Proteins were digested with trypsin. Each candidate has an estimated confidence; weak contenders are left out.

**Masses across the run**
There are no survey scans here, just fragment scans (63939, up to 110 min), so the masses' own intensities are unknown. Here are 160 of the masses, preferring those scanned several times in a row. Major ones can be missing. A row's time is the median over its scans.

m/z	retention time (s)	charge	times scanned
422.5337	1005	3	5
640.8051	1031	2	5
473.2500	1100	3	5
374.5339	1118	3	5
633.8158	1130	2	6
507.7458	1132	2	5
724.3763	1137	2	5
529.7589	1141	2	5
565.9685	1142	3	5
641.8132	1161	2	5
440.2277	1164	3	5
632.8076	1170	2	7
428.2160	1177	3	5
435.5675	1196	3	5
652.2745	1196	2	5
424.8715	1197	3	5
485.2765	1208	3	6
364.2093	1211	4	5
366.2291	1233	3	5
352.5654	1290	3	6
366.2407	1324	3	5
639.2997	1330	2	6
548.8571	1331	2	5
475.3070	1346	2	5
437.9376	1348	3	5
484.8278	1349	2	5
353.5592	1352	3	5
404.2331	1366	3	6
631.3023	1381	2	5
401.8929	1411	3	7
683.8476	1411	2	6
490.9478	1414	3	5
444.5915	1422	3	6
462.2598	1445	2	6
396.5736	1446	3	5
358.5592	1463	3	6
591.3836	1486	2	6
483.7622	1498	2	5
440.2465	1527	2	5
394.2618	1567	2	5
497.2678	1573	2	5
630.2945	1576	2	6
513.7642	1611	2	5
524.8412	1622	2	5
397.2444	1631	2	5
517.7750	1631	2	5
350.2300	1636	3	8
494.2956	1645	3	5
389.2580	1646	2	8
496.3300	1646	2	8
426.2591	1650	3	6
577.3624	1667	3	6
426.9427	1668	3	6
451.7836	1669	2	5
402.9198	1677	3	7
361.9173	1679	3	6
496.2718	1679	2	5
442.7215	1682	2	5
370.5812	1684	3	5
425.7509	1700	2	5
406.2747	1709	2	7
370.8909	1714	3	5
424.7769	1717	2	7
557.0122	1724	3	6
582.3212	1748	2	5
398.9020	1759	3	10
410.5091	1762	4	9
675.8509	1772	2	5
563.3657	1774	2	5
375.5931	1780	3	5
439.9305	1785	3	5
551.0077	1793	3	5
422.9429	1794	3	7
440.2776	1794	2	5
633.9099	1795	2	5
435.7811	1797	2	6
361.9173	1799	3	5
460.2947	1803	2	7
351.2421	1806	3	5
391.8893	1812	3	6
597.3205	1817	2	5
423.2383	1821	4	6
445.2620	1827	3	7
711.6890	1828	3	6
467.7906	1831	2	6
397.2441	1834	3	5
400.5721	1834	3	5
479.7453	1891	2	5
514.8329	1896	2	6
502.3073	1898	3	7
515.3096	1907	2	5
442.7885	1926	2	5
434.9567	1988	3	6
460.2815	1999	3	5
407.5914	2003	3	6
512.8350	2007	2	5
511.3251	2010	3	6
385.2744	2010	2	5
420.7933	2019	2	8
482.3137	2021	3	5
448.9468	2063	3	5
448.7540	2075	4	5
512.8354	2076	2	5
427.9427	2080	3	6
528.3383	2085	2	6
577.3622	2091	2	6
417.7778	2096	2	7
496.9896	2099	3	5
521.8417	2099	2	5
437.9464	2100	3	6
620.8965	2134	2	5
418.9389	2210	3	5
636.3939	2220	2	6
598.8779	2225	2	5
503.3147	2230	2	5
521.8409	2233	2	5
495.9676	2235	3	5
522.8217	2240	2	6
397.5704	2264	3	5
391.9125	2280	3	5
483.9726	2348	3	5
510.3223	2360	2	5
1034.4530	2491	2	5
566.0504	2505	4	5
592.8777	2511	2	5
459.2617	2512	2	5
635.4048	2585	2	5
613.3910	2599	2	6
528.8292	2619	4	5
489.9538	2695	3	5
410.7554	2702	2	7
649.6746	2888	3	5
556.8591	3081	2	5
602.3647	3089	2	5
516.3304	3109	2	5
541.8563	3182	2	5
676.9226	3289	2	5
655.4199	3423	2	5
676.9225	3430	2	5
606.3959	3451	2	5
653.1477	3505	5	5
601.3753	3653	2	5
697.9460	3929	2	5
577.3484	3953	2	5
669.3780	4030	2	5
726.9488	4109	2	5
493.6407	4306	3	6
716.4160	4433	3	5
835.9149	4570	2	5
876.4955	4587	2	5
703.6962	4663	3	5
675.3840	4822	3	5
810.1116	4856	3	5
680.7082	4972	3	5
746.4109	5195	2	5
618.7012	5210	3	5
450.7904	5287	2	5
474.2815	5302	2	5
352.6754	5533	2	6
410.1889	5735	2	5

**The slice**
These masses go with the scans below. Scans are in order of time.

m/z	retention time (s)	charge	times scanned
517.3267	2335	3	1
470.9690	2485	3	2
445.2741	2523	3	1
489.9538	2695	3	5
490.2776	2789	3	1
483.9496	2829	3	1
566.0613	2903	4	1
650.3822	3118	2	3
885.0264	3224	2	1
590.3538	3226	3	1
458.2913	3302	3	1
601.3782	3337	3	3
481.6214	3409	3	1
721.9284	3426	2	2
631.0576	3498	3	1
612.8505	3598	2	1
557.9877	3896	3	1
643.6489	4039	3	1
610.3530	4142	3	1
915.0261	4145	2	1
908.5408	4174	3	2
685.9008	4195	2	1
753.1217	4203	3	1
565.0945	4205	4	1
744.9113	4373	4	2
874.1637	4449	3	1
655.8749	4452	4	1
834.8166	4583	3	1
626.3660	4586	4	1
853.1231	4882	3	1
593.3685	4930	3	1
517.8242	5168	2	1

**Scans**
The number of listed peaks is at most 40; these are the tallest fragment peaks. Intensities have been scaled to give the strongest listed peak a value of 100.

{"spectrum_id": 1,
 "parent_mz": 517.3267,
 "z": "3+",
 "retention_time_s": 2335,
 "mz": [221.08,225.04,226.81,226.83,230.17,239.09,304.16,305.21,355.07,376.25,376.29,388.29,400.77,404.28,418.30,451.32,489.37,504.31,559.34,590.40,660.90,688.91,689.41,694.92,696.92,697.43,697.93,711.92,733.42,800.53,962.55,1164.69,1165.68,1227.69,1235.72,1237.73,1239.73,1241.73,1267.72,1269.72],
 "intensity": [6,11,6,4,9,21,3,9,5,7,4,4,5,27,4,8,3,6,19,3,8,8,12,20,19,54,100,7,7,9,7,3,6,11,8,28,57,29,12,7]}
Fragment assignments:
- 451.32: y1
- 376.25: b1
- 504.31: b2
- 733.42: b4
- 590.40: y2-NH3
- 800.53: y4-NH3
- 400.77: y4-NH3²⁺
- 305.21: intact tag
Top candidate: [TMTpro]-AQTQPLRK[TMTpro], fairly confident, 90%

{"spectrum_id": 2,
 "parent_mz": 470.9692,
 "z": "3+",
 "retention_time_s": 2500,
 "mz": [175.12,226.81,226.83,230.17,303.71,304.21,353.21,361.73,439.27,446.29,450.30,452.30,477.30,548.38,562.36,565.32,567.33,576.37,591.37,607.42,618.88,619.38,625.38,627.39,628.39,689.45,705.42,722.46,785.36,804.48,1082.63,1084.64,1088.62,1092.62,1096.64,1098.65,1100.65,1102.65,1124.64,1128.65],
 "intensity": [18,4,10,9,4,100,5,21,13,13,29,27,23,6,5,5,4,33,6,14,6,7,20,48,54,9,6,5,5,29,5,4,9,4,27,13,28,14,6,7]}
Fragment assignments:
- 175.12: y1
- 607.42: y2
- 304.21: y2²⁺
- 361.73: y3²⁺
- 477.30: b2
- 576.37: b3
- 689.45: b4
- 804.48: b5
- 705.42: y3-NH3
- 353.21: y3-NH3²⁺
- 548.38: a3
Top candidate: [TMTpro]-TAVIN[Deamidated]K[TMTpro]R, confident, 99%

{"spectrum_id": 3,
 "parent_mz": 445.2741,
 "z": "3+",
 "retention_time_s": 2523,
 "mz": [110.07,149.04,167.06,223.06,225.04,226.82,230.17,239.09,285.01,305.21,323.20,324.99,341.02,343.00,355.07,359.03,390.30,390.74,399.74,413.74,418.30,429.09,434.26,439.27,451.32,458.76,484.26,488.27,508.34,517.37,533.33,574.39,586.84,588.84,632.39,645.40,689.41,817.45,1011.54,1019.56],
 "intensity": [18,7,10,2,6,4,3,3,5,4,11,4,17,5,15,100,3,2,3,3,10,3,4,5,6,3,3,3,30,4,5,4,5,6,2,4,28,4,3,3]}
Fragment assignments:
- 451.32: y1
- 508.34: y2
- 645.40: y3
- 323.20: y3²⁺
- 817.45: y5
- 458.76: y6²⁺
- 418.30: b1
- 517.37: b2
- 574.39: b3
- 689.41: b4
- 413.74: b5²⁺
- 390.30: a1
- 439.27: precursor-H2O³⁺
- 110.07: immonium H
- 305.21: intact tag
Top candidate: [TMTpro]-LVGDHGK[TMTpro], confident, 99%

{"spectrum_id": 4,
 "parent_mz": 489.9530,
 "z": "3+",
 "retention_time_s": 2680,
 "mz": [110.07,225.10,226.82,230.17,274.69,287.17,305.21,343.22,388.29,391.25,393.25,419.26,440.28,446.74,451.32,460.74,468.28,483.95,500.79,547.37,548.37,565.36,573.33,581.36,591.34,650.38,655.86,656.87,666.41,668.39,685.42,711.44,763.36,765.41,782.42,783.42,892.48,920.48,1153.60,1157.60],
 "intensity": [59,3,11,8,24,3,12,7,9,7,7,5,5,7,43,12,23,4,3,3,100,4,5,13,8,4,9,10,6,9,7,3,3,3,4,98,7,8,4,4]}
Fragment assignments:
- 451.32: y1
- 548.37: y2
- 274.69: y2²⁺
- 685.42: y3
- 343.22: y3²⁺
- 500.79: y6²⁺
- 468.28: b1
- 581.36: b2
- 668.39: b3
- 783.42: b4
- 920.48: b5
- 460.74: b5²⁺
- 650.38: b3-H2O
- 765.41: b4-H2O
- 440.28: a1
- 892.48: a5
- 483.95: precursor-H2O³⁺
- 110.07: immonium H
- 305.21: intact tag
Top candidate: [TMTpro]-YLSDHPK[TMTpro], confident, 99%

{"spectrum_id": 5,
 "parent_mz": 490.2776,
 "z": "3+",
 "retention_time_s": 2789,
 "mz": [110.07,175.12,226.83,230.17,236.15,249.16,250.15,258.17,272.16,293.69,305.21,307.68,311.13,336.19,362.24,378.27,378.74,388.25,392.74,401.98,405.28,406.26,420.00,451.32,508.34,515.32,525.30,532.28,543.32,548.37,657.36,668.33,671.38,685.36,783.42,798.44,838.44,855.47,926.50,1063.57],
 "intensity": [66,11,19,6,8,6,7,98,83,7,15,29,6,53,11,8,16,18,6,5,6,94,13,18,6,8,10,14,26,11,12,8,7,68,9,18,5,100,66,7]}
Fragment assignments:
- 175.12: y1
- 685.36: y6
- 798.44: y7
- 855.47: y8
- 926.50: y9
- 1063.57: y10
- 532.28: y10²⁺
- 406.26: b1
- 543.32: b2
- 272.16: b2²⁺
- 307.68: b3²⁺
- 671.38: b4
- 336.19: b4²⁺
- 392.74: b5²⁺
- 668.33: y6-NH3
- 838.44: y8-NH3
- 378.27: a1
- 515.32: a2
- 110.07: immonium H
- 305.21: intact tag
Top candidate: [TMTpro]-THAGIEQAIS[Dehydrated]R, tentative, 45%; or [TMTpro]-THAGIE[Dehydrated]QAISR, tentative, 40%
These differ only in where the modification sits.

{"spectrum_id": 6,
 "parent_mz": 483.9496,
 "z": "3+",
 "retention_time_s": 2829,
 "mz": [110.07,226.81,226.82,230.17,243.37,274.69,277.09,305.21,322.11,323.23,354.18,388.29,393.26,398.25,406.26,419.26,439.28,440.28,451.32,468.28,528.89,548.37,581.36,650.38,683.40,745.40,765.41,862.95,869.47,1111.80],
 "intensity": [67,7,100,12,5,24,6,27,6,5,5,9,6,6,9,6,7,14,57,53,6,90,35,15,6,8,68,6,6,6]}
Fragment assignments:
- 451.32: y1
- 548.37: y2
- 274.69: y2²⁺
- 869.47: y5
- 468.28: b1
- 581.36: b2
- 650.38: b3
- 765.41: b4
- 440.28: a1
- 322.11: int S[Dehydrated]DH
- 110.07: immonium H
- 305.21: intact tag
Top candidate: [TMTpro]-YLS[Dehydrated]DHPK[TMTpro], tentative, 45%; or [TMTpro]-YLSD[Dehydrated]HPK[TMTpro], tentative, 45%
These differ only in where the modification sits.

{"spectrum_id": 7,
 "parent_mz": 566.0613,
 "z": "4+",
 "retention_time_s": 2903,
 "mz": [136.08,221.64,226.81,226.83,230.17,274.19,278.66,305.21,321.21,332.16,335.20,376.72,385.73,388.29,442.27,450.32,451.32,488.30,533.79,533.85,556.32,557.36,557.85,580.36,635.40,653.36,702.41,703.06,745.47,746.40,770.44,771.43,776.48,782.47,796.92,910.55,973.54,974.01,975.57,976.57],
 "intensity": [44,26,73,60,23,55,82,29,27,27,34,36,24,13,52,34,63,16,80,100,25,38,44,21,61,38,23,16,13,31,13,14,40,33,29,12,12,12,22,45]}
Fragment assignments:
- 274.19: y2
- 488.30: y6²⁺
- 653.36: y9²⁺
- 746.40: y10²⁺
- 796.92: y11²⁺
- 442.27: b1
- 221.64: b1²⁺
- 556.32: b2
- 278.66: b2²⁺
- 335.20: b3²⁺
- 385.73: b4²⁺
- 376.72: b4-H2O²⁺
- 702.41: int PGK[TMTpro]D
- 305.21: intact tag
Top candidate: [TMTpro]-HNLTWSDQPGK[TMTpro]DVR, confident, 99%

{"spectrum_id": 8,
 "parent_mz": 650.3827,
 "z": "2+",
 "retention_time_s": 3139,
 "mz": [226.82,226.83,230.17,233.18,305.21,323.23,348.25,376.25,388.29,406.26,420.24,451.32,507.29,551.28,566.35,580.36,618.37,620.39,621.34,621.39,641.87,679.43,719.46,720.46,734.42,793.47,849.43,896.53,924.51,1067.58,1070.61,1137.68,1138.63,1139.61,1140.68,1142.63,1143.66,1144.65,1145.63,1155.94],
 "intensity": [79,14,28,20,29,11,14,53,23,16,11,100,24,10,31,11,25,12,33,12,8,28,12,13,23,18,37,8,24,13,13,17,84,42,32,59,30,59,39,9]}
Fragment assignments:
- 451.32: y1
- 580.36: y2
- 793.47: y5
- 924.51: y6
- 376.25: b1
- 507.29: b2
- 348.25: a1
- 641.87: precursor-NH3²⁺
- 305.21: intact tag
Top candidate: [TMTpro]-AMAAAEK[TMTpro], fairly confident, 90%

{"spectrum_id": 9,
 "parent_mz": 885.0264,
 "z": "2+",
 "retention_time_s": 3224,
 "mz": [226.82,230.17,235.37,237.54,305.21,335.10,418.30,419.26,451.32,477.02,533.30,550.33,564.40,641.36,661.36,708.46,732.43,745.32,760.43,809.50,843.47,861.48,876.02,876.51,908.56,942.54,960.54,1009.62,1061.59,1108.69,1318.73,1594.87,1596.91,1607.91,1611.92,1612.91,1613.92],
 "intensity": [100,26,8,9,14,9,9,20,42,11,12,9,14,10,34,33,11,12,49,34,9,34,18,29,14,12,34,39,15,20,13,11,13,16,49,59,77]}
Fragment assignments:
- 451.32: y1
- 564.40: y2
- 708.46: y4
- 809.50: y5
- 908.56: y6
- 1009.62: y7
- 1108.69: y8
- 419.26: b1
- 533.30: b2
- 661.36: b3
- 760.43: b4
- 861.48: b5
- 960.54: b6
- 1061.59: b7
- 1318.73: b10
- 843.47: b5-H2O
- 942.54: b6-H2O
- 732.43: a4
- 876.02: precursor-H2O²⁺
- 876.51: precursor-NH3²⁺
- 305.21: intact tag
Top candidate: [TMTpro]-NNQVTVTGSLK[TMTpro], confident, 99%

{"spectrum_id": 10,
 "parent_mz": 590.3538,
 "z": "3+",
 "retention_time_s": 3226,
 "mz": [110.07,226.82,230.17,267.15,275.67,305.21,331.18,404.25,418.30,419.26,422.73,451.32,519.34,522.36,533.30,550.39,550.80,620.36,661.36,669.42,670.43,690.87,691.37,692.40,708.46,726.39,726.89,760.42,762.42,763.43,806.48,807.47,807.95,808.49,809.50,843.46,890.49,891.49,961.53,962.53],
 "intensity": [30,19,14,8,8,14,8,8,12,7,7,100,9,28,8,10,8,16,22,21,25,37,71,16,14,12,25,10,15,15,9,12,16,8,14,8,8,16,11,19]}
Same neutral mass as scan 9, in a different charge state and at about the same time. Shared peaks include scan 9's b1, b2, b3, b4, y1, y4 and y5.
Fragment assignments:
- 451.32: y1
- 708.46: y4
- 809.50: y5
- 419.26: b1
- 533.30: b2
- 661.36: b3
- 760.42: b4
- 843.46: b5-H2O
- 305.21: intact tag
Top candidate: [TMTpro]-NNQVTVTGSLK[TMTpro], confident, 99%
Likely co-fragmented peptide: [TMTpro]-ISDAAQAHFAK[TMTpro]/3 at m/z 589.67, with y2 522.36, b3 620.36, y3 669.42, y4 806.48, b6 890.49, b7 961.53

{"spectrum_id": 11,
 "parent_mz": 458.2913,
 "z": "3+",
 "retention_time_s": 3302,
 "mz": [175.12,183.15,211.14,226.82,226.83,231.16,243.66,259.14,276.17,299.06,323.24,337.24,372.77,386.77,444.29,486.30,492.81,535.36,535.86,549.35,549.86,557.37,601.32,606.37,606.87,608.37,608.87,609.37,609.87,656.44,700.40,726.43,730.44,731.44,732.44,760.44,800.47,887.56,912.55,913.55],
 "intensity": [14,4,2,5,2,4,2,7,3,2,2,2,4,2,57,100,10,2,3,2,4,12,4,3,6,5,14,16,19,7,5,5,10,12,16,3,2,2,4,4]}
Fragment assignments:
- 175.12: y1
- 276.17: y2
- 486.30: y4
- 243.66: y4²⁺
- 700.40: y6
- 912.55: y8
- 231.16: b1²⁺
- 337.24: b3²⁺
- 386.77: b4²⁺
- 887.56: b5
- 444.29: b5²⁺
- 492.81: b6²⁺
- 549.35: b7²⁺
- 259.14: y2-NH3
- 557.37: b2-NH3
- 656.44: b3-NH3
- 183.15: int PI-CO
- 211.14: int PI
Top candidate: [TMTpro]-RLVVDPITR, confident, 99%

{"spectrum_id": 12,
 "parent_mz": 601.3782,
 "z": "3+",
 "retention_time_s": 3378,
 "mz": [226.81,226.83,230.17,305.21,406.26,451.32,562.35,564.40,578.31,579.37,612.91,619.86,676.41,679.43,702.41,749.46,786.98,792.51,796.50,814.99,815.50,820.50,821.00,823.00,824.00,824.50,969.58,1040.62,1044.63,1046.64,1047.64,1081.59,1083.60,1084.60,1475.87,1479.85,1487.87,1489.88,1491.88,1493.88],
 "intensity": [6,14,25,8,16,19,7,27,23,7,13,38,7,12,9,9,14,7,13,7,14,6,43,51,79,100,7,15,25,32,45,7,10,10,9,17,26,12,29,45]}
Fragment assignments:
- 451.32: y1
- 564.40: y2
- 679.43: y3
- 792.51: y4
- 612.91: y5²⁺
- 406.26: b1
- 578.31: b3
- 562.35: b5²⁺
- 619.86: b6²⁺
- 676.41: b7²⁺
- 305.21: intact tag
Top candidate: [TMTpro]-TGDK[TMTpro]LDIK[TMTpro], confident, 99%

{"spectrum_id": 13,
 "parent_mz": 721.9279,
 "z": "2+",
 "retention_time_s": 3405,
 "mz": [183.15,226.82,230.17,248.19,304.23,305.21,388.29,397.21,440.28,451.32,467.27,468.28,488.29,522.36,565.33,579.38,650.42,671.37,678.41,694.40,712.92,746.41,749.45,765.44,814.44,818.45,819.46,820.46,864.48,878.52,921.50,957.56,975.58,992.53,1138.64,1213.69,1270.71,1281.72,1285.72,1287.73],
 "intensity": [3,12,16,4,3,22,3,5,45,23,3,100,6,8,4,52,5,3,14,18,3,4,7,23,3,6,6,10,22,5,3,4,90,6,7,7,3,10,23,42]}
Fragment assignments:
- 451.32: y1
- 522.36: y2
- 579.38: y3
- 694.40: y4
- 765.44: y5
- 878.52: y6
- 975.58: y7
- 488.29: y7²⁺
- 468.28: b1
- 565.33: b2
- 678.41: b3
- 749.45: b4
- 864.48: b5
- 921.50: b6
- 992.53: b7
- 957.56: y7-H2O
- 440.28: a1
- 650.42: a3
- 712.92: precursor-H2O²⁺
- 397.21: int PLAD
- 305.21: intact tag
Top candidate: [TMTpro]-YPLADGAK[TMTpro], confident, 99%

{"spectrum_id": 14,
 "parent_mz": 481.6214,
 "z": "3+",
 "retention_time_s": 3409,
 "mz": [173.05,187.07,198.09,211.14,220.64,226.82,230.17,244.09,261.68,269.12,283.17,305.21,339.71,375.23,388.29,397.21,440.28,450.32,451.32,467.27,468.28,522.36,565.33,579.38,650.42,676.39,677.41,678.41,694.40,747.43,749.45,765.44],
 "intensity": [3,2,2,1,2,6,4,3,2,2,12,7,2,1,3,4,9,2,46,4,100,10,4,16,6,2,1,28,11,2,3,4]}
Same neutral mass as scan 13, at another charge and at about the same time. Shared peaks include scan 13's b2, b3, b4, y1, y2, y3, y4 and y5.
Fragment assignments:
- 451.32: y1
- 522.36: y2
- 261.68: y2²⁺
- 579.38: y3
- 694.40: y4
- 765.44: y5
- 468.28: b1
- 565.33: b2
- 678.41: b3
- 749.45: b4
- 676.39: y4-H2O
- 747.43: y5-H2O
- 440.28: a1
- 650.42: a3
- 173.05: int DG
- 187.07: int AD
- 211.14: int PL
- 244.09: int ADG
- 397.21: int PLAD
- 305.21: intact tag
Top candidate: [TMTpro]-YPLADGAK[TMTpro], confident, 99%

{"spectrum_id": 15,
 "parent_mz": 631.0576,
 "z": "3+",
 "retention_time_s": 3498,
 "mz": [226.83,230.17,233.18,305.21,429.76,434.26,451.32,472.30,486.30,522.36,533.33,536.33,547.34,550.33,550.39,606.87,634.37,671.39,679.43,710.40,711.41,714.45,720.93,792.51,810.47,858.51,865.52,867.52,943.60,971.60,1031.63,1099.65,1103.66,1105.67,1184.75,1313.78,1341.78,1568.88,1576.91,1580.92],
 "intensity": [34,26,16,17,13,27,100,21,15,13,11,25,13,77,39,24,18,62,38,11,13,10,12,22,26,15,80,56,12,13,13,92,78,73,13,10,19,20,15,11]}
Fragment assignments:
- 451.32: y1
- 550.39: y2
- 679.43: y3
- 792.51: y4
- 858.51: b5
- 429.76: b5²⁺
- 971.60: b6
- 486.30: b6²⁺
- 1099.65: b7
- 550.33: b7²⁺
- 606.87: b8²⁺
- 1341.78: b9
- 671.39: b9²⁺
- 720.93: b10²⁺
- 943.60: a6
- 1313.78: a9
- 305.21: intact tag
Top candidate: [TMTpro]-RAPTQLQIEVK[TMTpro], confident, 99%

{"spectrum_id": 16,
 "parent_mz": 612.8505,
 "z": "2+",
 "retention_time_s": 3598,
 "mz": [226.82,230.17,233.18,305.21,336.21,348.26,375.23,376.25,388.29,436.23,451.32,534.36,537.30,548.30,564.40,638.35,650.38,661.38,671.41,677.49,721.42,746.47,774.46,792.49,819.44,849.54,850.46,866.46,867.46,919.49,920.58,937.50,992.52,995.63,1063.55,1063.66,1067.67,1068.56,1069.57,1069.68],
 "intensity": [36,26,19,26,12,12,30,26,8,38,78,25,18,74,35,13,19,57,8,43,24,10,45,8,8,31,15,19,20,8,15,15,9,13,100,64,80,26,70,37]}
Fragment assignments:
- 375.23: y3
- 819.44: y7
- 537.30: b2
- 650.38: b3
- 721.42: b4
- 850.46: b5
- 937.50: b6
- 919.49: b6-H2O
- 305.21: intact tag
Top candidate: [TMTpro]-TMLAESLR, fairly confident, 90%

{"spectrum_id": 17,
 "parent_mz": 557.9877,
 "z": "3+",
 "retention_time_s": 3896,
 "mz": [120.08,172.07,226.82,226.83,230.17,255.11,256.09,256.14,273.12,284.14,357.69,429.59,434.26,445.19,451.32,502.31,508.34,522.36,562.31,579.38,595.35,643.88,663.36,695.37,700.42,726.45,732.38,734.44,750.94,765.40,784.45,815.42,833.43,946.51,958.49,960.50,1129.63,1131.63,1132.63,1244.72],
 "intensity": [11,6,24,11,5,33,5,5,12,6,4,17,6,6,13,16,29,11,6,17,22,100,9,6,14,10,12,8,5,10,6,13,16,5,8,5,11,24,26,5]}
Fragment assignments:
- 451.32: y1
- 522.36: y2
- 734.44: y4
- 502.31: y6²⁺
- 595.35: y7²⁺
- 643.88: y8²⁺
- 700.42: y9²⁺
- 750.94: y10²⁺
- 172.07: b2
- 273.12: b3
- 255.11: b3-H2O
- 256.09: b3-NH3
- 256.14: int PW-CO
- 284.14: int PW
- 765.40: int PWLRPD
Top candidate: NGTLPWLRPDAK[TMTpro], confident, 99%

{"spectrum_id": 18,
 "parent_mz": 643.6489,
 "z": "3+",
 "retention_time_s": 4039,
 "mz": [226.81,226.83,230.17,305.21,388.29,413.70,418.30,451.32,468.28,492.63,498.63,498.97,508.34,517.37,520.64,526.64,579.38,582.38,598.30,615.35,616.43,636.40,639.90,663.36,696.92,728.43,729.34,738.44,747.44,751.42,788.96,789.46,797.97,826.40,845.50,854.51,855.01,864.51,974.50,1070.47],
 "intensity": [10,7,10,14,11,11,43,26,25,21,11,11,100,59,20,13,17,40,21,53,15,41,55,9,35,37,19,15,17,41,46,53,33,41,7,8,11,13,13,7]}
Fragment assignments:
- 598.30: y5
- 729.34: y6
- 826.40: y7
- 413.70: y7²⁺
- 1070.47: y9
- 468.28: b1
- 615.35: b2
- 728.43: b3
- 974.50: b5
- 305.21: intact tag
Top candidate: [TMTpro]-YFIMDEPMGTHQR, confident, 99%
Likely co-fragmented peptide: [TMTpro]-IVVDK[TMTpro]DNTTIIDGAGK[TMTpro]/4 at m/z 643.63, with y1 451.32, y2 508.34, b2 517.37, y3 579.38, b3 616.43, y4 636.40, y5 751.42, y6 864.51

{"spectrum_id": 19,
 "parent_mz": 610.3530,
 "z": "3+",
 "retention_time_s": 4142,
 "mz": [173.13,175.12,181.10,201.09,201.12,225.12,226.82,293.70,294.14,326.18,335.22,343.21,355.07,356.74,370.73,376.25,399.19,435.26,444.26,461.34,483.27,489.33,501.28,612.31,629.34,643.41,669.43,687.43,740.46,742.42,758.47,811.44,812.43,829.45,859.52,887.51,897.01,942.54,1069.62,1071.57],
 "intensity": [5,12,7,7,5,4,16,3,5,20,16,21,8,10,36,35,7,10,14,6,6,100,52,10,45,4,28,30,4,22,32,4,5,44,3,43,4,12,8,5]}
Fragment assignments:
- 175.12: y1
- 343.21: y3
- 444.26: y4
- 501.28: y5
- 629.34: y6
- 742.42: y7
- 829.45: y8
- 942.54: y9
- 1071.57: y10
- 376.25: b1
- 489.33: b2
- 687.43: b4
- 758.47: b5
- 887.51: b6
- 326.18: y3-NH3
- 483.27: y5-H2O
- 612.31: y6-NH3
- 811.44: y8-H2O
- 812.43: y8-NH3
- 669.43: b4-H2O
- 740.46: b5-H2O
- 1069.62: b8-H2O
- 461.34: a2
- 859.52: a6
- 173.13: int LS-CO
- 201.09: int AE
- 201.12: int LS
- 399.19: int PTAE
Top candidate: [TMTpro]-ALPTAELSLQGTPAR, confident, 99%

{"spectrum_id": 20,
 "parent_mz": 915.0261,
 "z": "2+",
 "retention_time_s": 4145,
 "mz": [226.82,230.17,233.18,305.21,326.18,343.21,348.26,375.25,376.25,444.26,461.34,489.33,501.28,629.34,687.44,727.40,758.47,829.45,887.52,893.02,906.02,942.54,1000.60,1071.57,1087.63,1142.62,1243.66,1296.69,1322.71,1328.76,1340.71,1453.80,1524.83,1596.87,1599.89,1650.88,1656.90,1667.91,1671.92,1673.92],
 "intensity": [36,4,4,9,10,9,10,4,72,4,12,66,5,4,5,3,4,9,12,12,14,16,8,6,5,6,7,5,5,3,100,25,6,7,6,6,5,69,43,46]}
Same neutral mass as scan 19, at another charge and at about the same time. Recurring here: that scan's b6, y3, y4, y5, y6, y8, y9 and y10.
Fragment assignments:
- 343.21: y3
- 444.26: y4
- 501.28: y5
- 629.34: y6
- 829.45: y8
- 942.54: y9
- 1071.57: y10
- 1142.62: y11
- 1243.66: y12
- 1340.71: y13
- 1453.80: y14
- 727.40: y14²⁺
- 376.25: b1
- 489.33: b2
- 687.44: b4
- 758.47: b5
- 887.52: b6
- 1000.60: b7
- 1087.63: b8
- 1328.76: b10
- 326.18: y3-NH3
- 1322.71: y13-H2O
- 348.26: a1
- 461.34: a2
- 906.02: precursor-H2O²⁺
- 305.21: intact tag
Top candidate: [TMTpro]-ALPTAELSLQGTPAR, confident, 99%

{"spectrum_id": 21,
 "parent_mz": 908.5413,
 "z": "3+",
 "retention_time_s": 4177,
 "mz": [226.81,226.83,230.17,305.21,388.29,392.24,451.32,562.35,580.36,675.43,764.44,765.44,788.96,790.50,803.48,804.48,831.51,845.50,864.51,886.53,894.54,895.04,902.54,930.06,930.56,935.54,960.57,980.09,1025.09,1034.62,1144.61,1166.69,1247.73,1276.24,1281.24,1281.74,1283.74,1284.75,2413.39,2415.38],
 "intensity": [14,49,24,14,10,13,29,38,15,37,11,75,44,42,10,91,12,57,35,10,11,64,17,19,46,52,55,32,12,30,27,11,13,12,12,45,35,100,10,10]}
Fragment assignments:
- 451.32: y1
- 580.36: y2
- 765.44: y4
- 864.51: y5
- 935.54: y6
- 1034.62: y7
- 790.50: y9²⁺
- 960.57: y12²⁺
- 1025.09: y13²⁺
- 1166.69: y16²⁺
- 392.24: b1
- 562.35: b3
- 675.43: b4
- 804.48: b5
- 1144.61: b8
- 788.96: b9²⁺
- 845.50: b10²⁺
- 895.04: b11²⁺
- 930.56: b12²⁺
- 980.09: b13²⁺
- 886.53: b11-NH3²⁺
- 902.54: precursor-H2O³⁺
- 305.21: intact tag
Top candidate: [TMTpro]-SGLIEPQDK[TMTpro]IVAVGQEK[TMTpro], confident, 99%

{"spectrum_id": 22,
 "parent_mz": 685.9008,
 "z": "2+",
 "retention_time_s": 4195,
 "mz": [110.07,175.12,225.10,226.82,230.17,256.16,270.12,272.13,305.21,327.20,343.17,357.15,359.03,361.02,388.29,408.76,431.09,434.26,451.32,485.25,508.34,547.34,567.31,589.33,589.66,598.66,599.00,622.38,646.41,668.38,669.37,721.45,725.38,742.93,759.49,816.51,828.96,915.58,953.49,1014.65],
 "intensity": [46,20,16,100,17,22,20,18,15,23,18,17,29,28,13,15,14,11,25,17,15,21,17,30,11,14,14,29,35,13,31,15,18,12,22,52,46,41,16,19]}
Fragment assignments:
- 270.12: y2
- 357.15: y3
- 434.26: b1
- 547.34: b2
- 646.41: b3
- 759.49: b4
- 816.51: b5
- 915.58: b6
- 1014.65: b7
- 256.16: int GVV
- 110.07: immonium H
- 305.21: intact tag
Top candidate: [TMTpro]-ELVLGVVSHN, confident, 99%

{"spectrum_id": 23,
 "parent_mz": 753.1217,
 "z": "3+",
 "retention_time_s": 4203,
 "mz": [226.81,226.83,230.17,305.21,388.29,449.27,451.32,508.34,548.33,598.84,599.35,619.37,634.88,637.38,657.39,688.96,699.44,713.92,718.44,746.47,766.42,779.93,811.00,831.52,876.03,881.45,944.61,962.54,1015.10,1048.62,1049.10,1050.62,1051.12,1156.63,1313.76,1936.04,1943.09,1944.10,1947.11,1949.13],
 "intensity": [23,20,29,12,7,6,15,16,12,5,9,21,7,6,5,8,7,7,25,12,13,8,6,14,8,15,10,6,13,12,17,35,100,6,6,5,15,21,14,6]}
Fragment assignments:
- 451.32: y1
- 508.34: y2
- 637.38: y3
- 766.42: y4
- 881.45: y5
- 1313.76: y6
- 657.39: y6²⁺
- 713.92: y7²⁺
- 449.27: b2
- 548.33: b3
- 619.37: b4
- 718.44: b5
- 831.52: b6
- 944.61: b7
- 688.96: b8²⁺
- 746.47: b9²⁺
- 811.00: b10²⁺
- 305.21: intact tag
Top candidate: [TMTpro]-GSVAVLIK[TMTpro]DEEGK[TMTpro], confident, 99%

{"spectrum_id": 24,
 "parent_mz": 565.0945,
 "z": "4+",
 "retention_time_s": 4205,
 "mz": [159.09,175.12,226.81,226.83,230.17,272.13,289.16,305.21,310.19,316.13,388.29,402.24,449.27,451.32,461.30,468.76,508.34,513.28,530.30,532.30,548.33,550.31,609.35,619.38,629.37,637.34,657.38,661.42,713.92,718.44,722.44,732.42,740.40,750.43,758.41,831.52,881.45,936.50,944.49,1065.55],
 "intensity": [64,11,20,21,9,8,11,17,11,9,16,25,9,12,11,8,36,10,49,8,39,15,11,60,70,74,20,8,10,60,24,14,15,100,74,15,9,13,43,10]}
Same neutral mass as scan 23, in a different charge state and at about the same time. Recurring here: scan 23's b3, b5, b6, y1, y2, y5, y6²⁺ and y7²⁺.
Fragment assignments:
- 451.32: y1
- 508.34: y2
- 881.45: y5
- 657.38: y6²⁺
- 713.92: y7²⁺
- 449.27: b2
- 548.33: b3
- 718.44: b5
- 831.52: b6
- 310.19: y3-H2O²⁺
- 661.42: int IK[TMTpro]D
- 305.21: intact tag
Top candidate: [TMTpro]-GSVAVLIK[TMTpro]DEEGK[TMTpro], confident, 99%

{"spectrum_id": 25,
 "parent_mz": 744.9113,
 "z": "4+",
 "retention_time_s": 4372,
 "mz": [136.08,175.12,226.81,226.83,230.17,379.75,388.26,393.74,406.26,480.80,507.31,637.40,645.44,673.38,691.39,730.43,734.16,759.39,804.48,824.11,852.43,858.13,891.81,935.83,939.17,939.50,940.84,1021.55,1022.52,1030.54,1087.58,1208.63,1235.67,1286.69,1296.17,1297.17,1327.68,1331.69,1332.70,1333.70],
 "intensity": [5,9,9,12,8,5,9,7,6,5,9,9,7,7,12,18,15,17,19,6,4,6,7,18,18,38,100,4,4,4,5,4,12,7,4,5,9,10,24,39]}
Fragment assignments: nothing assigned
Top candidate: unassigned

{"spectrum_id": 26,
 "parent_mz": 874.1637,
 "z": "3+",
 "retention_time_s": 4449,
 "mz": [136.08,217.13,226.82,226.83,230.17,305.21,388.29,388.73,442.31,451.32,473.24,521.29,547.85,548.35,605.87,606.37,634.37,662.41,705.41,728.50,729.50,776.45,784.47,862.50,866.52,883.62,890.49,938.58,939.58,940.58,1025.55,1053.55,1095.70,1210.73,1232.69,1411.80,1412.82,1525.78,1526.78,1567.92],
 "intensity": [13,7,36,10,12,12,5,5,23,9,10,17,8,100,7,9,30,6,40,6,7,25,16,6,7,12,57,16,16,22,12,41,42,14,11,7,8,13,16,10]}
Fragment assignments:
- 451.32: y1
- 883.62: y2
- 442.31: y2²⁺
- 1095.70: y4
- 548.35: y4²⁺
- 1210.73: y5
- 605.87: y5²⁺
- 662.41: y6²⁺
- 1567.92: y8
- 784.47: y8²⁺
- 521.29: b2
- 634.37: b3
- 705.41: b4
- 776.45: b5
- 890.49: b6
- 1053.55: b7
- 1525.78: b11
- 606.37: a3
- 862.50: a6
- 1025.55: a7
- 473.24: int PFID
- 136.08: immonium Y
- 305.21: intact tag
- 1526.78: b11 M+1
Top candidate: [TMTpro]-SELAANYPFIDPDK[TMTpro]K[TMTpro], confident, 99%

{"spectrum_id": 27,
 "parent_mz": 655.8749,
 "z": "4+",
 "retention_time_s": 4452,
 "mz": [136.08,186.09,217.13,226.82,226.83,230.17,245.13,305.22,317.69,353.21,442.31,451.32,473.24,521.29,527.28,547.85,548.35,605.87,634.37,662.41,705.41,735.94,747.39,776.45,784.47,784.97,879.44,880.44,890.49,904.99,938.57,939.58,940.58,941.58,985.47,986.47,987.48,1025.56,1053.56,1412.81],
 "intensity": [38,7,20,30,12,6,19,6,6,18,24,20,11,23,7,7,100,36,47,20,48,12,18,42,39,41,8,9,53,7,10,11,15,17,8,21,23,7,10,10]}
Same neutral mass as scan 26, at another charge and at about the same time. The peaks in common include scan 26's b6, b7, y1, y2²⁺, y4²⁺, y5²⁺, y6²⁺ and y8²⁺.
Fragment assignments:
- 451.32: y1
- 442.31: y2²⁺
- 548.35: y4²⁺
- 605.87: y5²⁺
- 662.41: y6²⁺
- 735.94: y7²⁺
- 784.47: y8²⁺
- 521.29: b2
- 634.37: b3
- 705.41: b4
- 776.45: b5
- 890.49: b6
- 1053.56: b7
- 1025.56: a7
- 186.09: int AN
- 217.13: int PF-CO
- 245.13: int PF
- 473.24: int PFID
- 136.08: immonium Y
- 305.22: intact tag
- 784.97: y8²⁺ M+1
Top candidate: [TMTpro]-SELAANYPFIDPDK[TMTpro]K[TMTpro], confident, 99%

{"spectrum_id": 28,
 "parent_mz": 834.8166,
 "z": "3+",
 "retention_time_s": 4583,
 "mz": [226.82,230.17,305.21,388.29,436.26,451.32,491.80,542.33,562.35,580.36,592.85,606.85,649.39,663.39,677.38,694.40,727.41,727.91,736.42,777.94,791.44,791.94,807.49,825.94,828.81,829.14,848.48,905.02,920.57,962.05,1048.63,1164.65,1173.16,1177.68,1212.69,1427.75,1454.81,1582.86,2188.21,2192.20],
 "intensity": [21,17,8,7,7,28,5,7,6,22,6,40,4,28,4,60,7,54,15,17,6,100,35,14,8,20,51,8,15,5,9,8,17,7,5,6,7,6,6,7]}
Fragment assignments:
- 451.32: y1
- 580.36: y2
- 694.40: y3
- 807.49: y4
- 920.57: y5
- 1048.63: y6
- 1177.68: y7
- 436.26: b1
- 491.80: b3²⁺
- 542.33: b4²⁺
- 1212.69: b5
- 606.85: b5²⁺
- 663.39: b6²⁺
- 1454.81: b7
- 727.91: b7²⁺
- 1582.86: b8
- 791.94: b8²⁺
- 848.48: b9²⁺
- 905.02: b10²⁺
- 962.05: b11²⁺
- 562.35: y2-H2O
- 677.38: y3-NH3
- 828.81: precursor-H2O³⁺
- 829.14: precursor-NH3³⁺
- 305.21: intact tag
Top candidate: [TMTpro]-MK[TMTpro]NTELEQLINEK[TMTpro], confident, 99%

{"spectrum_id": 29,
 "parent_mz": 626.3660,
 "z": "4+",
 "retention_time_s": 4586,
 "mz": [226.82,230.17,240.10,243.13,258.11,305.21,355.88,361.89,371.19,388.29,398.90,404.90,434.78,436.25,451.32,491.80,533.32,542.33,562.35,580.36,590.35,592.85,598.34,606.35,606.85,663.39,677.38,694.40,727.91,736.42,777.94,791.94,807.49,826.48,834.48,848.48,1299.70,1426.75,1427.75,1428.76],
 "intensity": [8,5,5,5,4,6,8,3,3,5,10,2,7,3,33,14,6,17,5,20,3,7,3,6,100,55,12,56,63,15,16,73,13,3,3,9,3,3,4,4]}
Same neutral mass as scan 28, at another charge and at about the same time. Recurring here: scan 28's b6²⁺, b7²⁺, b8²⁺, b9²⁺, y1, y2, y3 and y4.
Fragment assignments:
- 451.32: y1
- 580.36: y2
- 694.40: y3
- 807.49: y4
- 436.25: b1
- 434.78: b2²⁺
- 491.80: b3²⁺
- 542.33: b4²⁺
- 606.85: b5²⁺
- 663.39: b6²⁺
- 727.91: b7²⁺
- 791.94: b8²⁺
- 848.48: b9²⁺
- 562.35: y2-H2O
- 677.38: y3-NH3
- 533.32: b4-H2O²⁺
- 598.34: b5-NH3²⁺
- 240.10: int EQ-H2O
- 243.13: int EL
- 258.11: int EQ
- 371.19: int LEQ
- 305.21: intact tag
Top candidate: [TMTpro]-MK[TMTpro]NTELEQLINEK[TMTpro], confident, 99%

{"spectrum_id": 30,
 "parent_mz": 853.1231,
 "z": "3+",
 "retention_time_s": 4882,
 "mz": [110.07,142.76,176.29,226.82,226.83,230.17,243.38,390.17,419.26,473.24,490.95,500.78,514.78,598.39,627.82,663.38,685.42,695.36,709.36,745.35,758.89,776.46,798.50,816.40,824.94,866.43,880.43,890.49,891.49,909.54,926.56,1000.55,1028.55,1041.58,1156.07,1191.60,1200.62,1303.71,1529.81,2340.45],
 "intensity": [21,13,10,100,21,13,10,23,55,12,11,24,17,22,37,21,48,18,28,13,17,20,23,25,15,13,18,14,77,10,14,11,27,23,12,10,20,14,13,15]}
Fragment assignments:
- 598.39: y2
- 685.42: y3
- 798.50: y4
- 926.56: y5
- 1041.58: y6
- 1303.71: y8
- 1529.81: y10
- 419.26: b1
- 663.38: b3
- 776.46: b4
- 891.49: b5
- 1028.55: b6
- 514.78: b6²⁺
- 627.82: b8²⁺
- 709.36: b9²⁺
- 758.89: b10²⁺
- 816.40: b11²⁺
- 880.43: b12²⁺
- 909.54: y5-NH3
- 824.94: y11-H2O²⁺
- 1000.55: a6
- 390.17: int PEY
- 473.24: int PFID
- 110.07: immonium H
Top candidate: [TMTpro]-NPFIDHPEYVDQISK[TMTpro]F, confident, 99%

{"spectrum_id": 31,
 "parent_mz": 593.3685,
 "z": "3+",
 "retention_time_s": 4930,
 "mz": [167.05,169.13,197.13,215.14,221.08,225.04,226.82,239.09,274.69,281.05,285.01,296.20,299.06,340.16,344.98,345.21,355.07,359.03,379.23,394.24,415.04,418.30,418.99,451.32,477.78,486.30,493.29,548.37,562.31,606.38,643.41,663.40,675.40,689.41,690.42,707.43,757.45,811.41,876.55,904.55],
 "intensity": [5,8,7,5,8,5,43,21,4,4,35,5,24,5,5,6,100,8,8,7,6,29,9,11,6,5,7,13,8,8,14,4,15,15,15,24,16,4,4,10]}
Fragment assignments:
- 451.32: y1
- 548.37: y2
- 274.69: y2²⁺
- 562.31: b2
- 675.40: b3
Top candidate: [TMTpro]-EQIITLDLPK[TMTpro], tentative, 50%

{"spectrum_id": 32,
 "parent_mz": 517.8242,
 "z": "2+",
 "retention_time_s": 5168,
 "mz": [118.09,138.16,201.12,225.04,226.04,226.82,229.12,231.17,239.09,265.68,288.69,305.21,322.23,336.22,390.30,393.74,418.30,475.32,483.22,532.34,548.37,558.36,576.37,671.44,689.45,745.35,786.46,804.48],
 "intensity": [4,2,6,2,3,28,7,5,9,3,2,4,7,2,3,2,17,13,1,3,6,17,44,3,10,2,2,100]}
Fragment assignments:
- 118.09: y1
- 231.17: y2
- 418.30: b1
- 475.32: b2
- 576.37: b3
- 689.45: b4
- 804.48: b5
- 558.36: b3-H2O
- 671.44: b4-H2O
- 786.46: b5-H2O
- 390.30: a1
- 548.37: a3
- 201.12: int ID-CO
- 229.12: int ID
- 305.21: intact tag
Top candidate: [TMTpro]-LGTIDLV, tentative, 60%; or [TMTpro]-LGTLDIV, doubtful, 30%
Leucine and isoleucine cannot be told apart here.

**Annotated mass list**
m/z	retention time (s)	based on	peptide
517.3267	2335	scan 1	[TMTpro]-AQTQPLRK[TMTpro]
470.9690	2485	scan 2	[TMTpro]-TAVIN[Deamidated]K[TMTpro]R
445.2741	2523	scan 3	[TMTpro]-LVGDHGK[TMTpro]
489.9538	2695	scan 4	[TMTpro]-YLSDHPK[TMTpro]
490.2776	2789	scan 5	[TMTpro]-THAGIEQAIS[Dehydrated]R (site uncertain)
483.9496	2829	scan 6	[TMTpro]-YLS[Dehydrated]DHPK[TMTpro] (site uncertain)
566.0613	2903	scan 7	[TMTpro]-HNLTWSDQPGK[TMTpro]DVR
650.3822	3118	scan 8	[TMTpro]-AMAAAEK[TMTpro]
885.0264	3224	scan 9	[TMTpro]-NNQVTVTGSLK[TMTpro]
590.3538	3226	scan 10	[TMTpro]-NNQVTVTGSLK[TMTpro]
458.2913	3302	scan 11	[TMTpro]-RLVVDPITR
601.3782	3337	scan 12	[TMTpro]-TGDK[TMTpro]LDIK[TMTpro]
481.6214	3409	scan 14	[TMTpro]-YPLADGAK[TMTpro]
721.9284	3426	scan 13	[TMTpro]-YPLADGAK[TMTpro]
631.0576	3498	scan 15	[TMTpro]-RAPTQLQIEVK[TMTpro]
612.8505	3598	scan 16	[TMTpro]-TMLAESLR
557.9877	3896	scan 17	NGTLPWLRPDAK[TMTpro]
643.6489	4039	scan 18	[TMTpro]-YFIMDEPMGTHQR
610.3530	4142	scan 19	[TMTpro]-ALPTAELSLQGTPAR
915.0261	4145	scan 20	[TMTpro]-ALPTAELSLQGTPAR
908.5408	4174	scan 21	[TMTpro]-SGLIEPQDK[TMTpro]IVAVGQEK[TMTpro]
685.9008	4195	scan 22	[TMTpro]-ELVLGVVSHN
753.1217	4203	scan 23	[TMTpro]-GSVAVLIK[TMTpro]DEEGK[TMTpro]
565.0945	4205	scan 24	[TMTpro]-GSVAVLIK[TMTpro]DEEGK[TMTpro]
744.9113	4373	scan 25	not assigned
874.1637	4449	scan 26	[TMTpro]-SELAANYPFIDPDK[TMTpro]K[TMTpro]
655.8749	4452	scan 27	[TMTpro]-SELAANYPFIDPDK[TMTpro]K[TMTpro]
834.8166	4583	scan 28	[TMTpro]-MK[TMTpro]NTELEQLINEK[TMTpro]
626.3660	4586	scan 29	[TMTpro]-MK[TMTpro]NTELEQLINEK[TMTpro]
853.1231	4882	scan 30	[TMTpro]-NPFIDHPEYVDQISK[TMTpro]F
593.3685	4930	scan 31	[TMTpro]-EQIITLDLPK[TMTpro] (only a guess)
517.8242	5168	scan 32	[TMTpro]-LGTIDLV (I or L uncertain)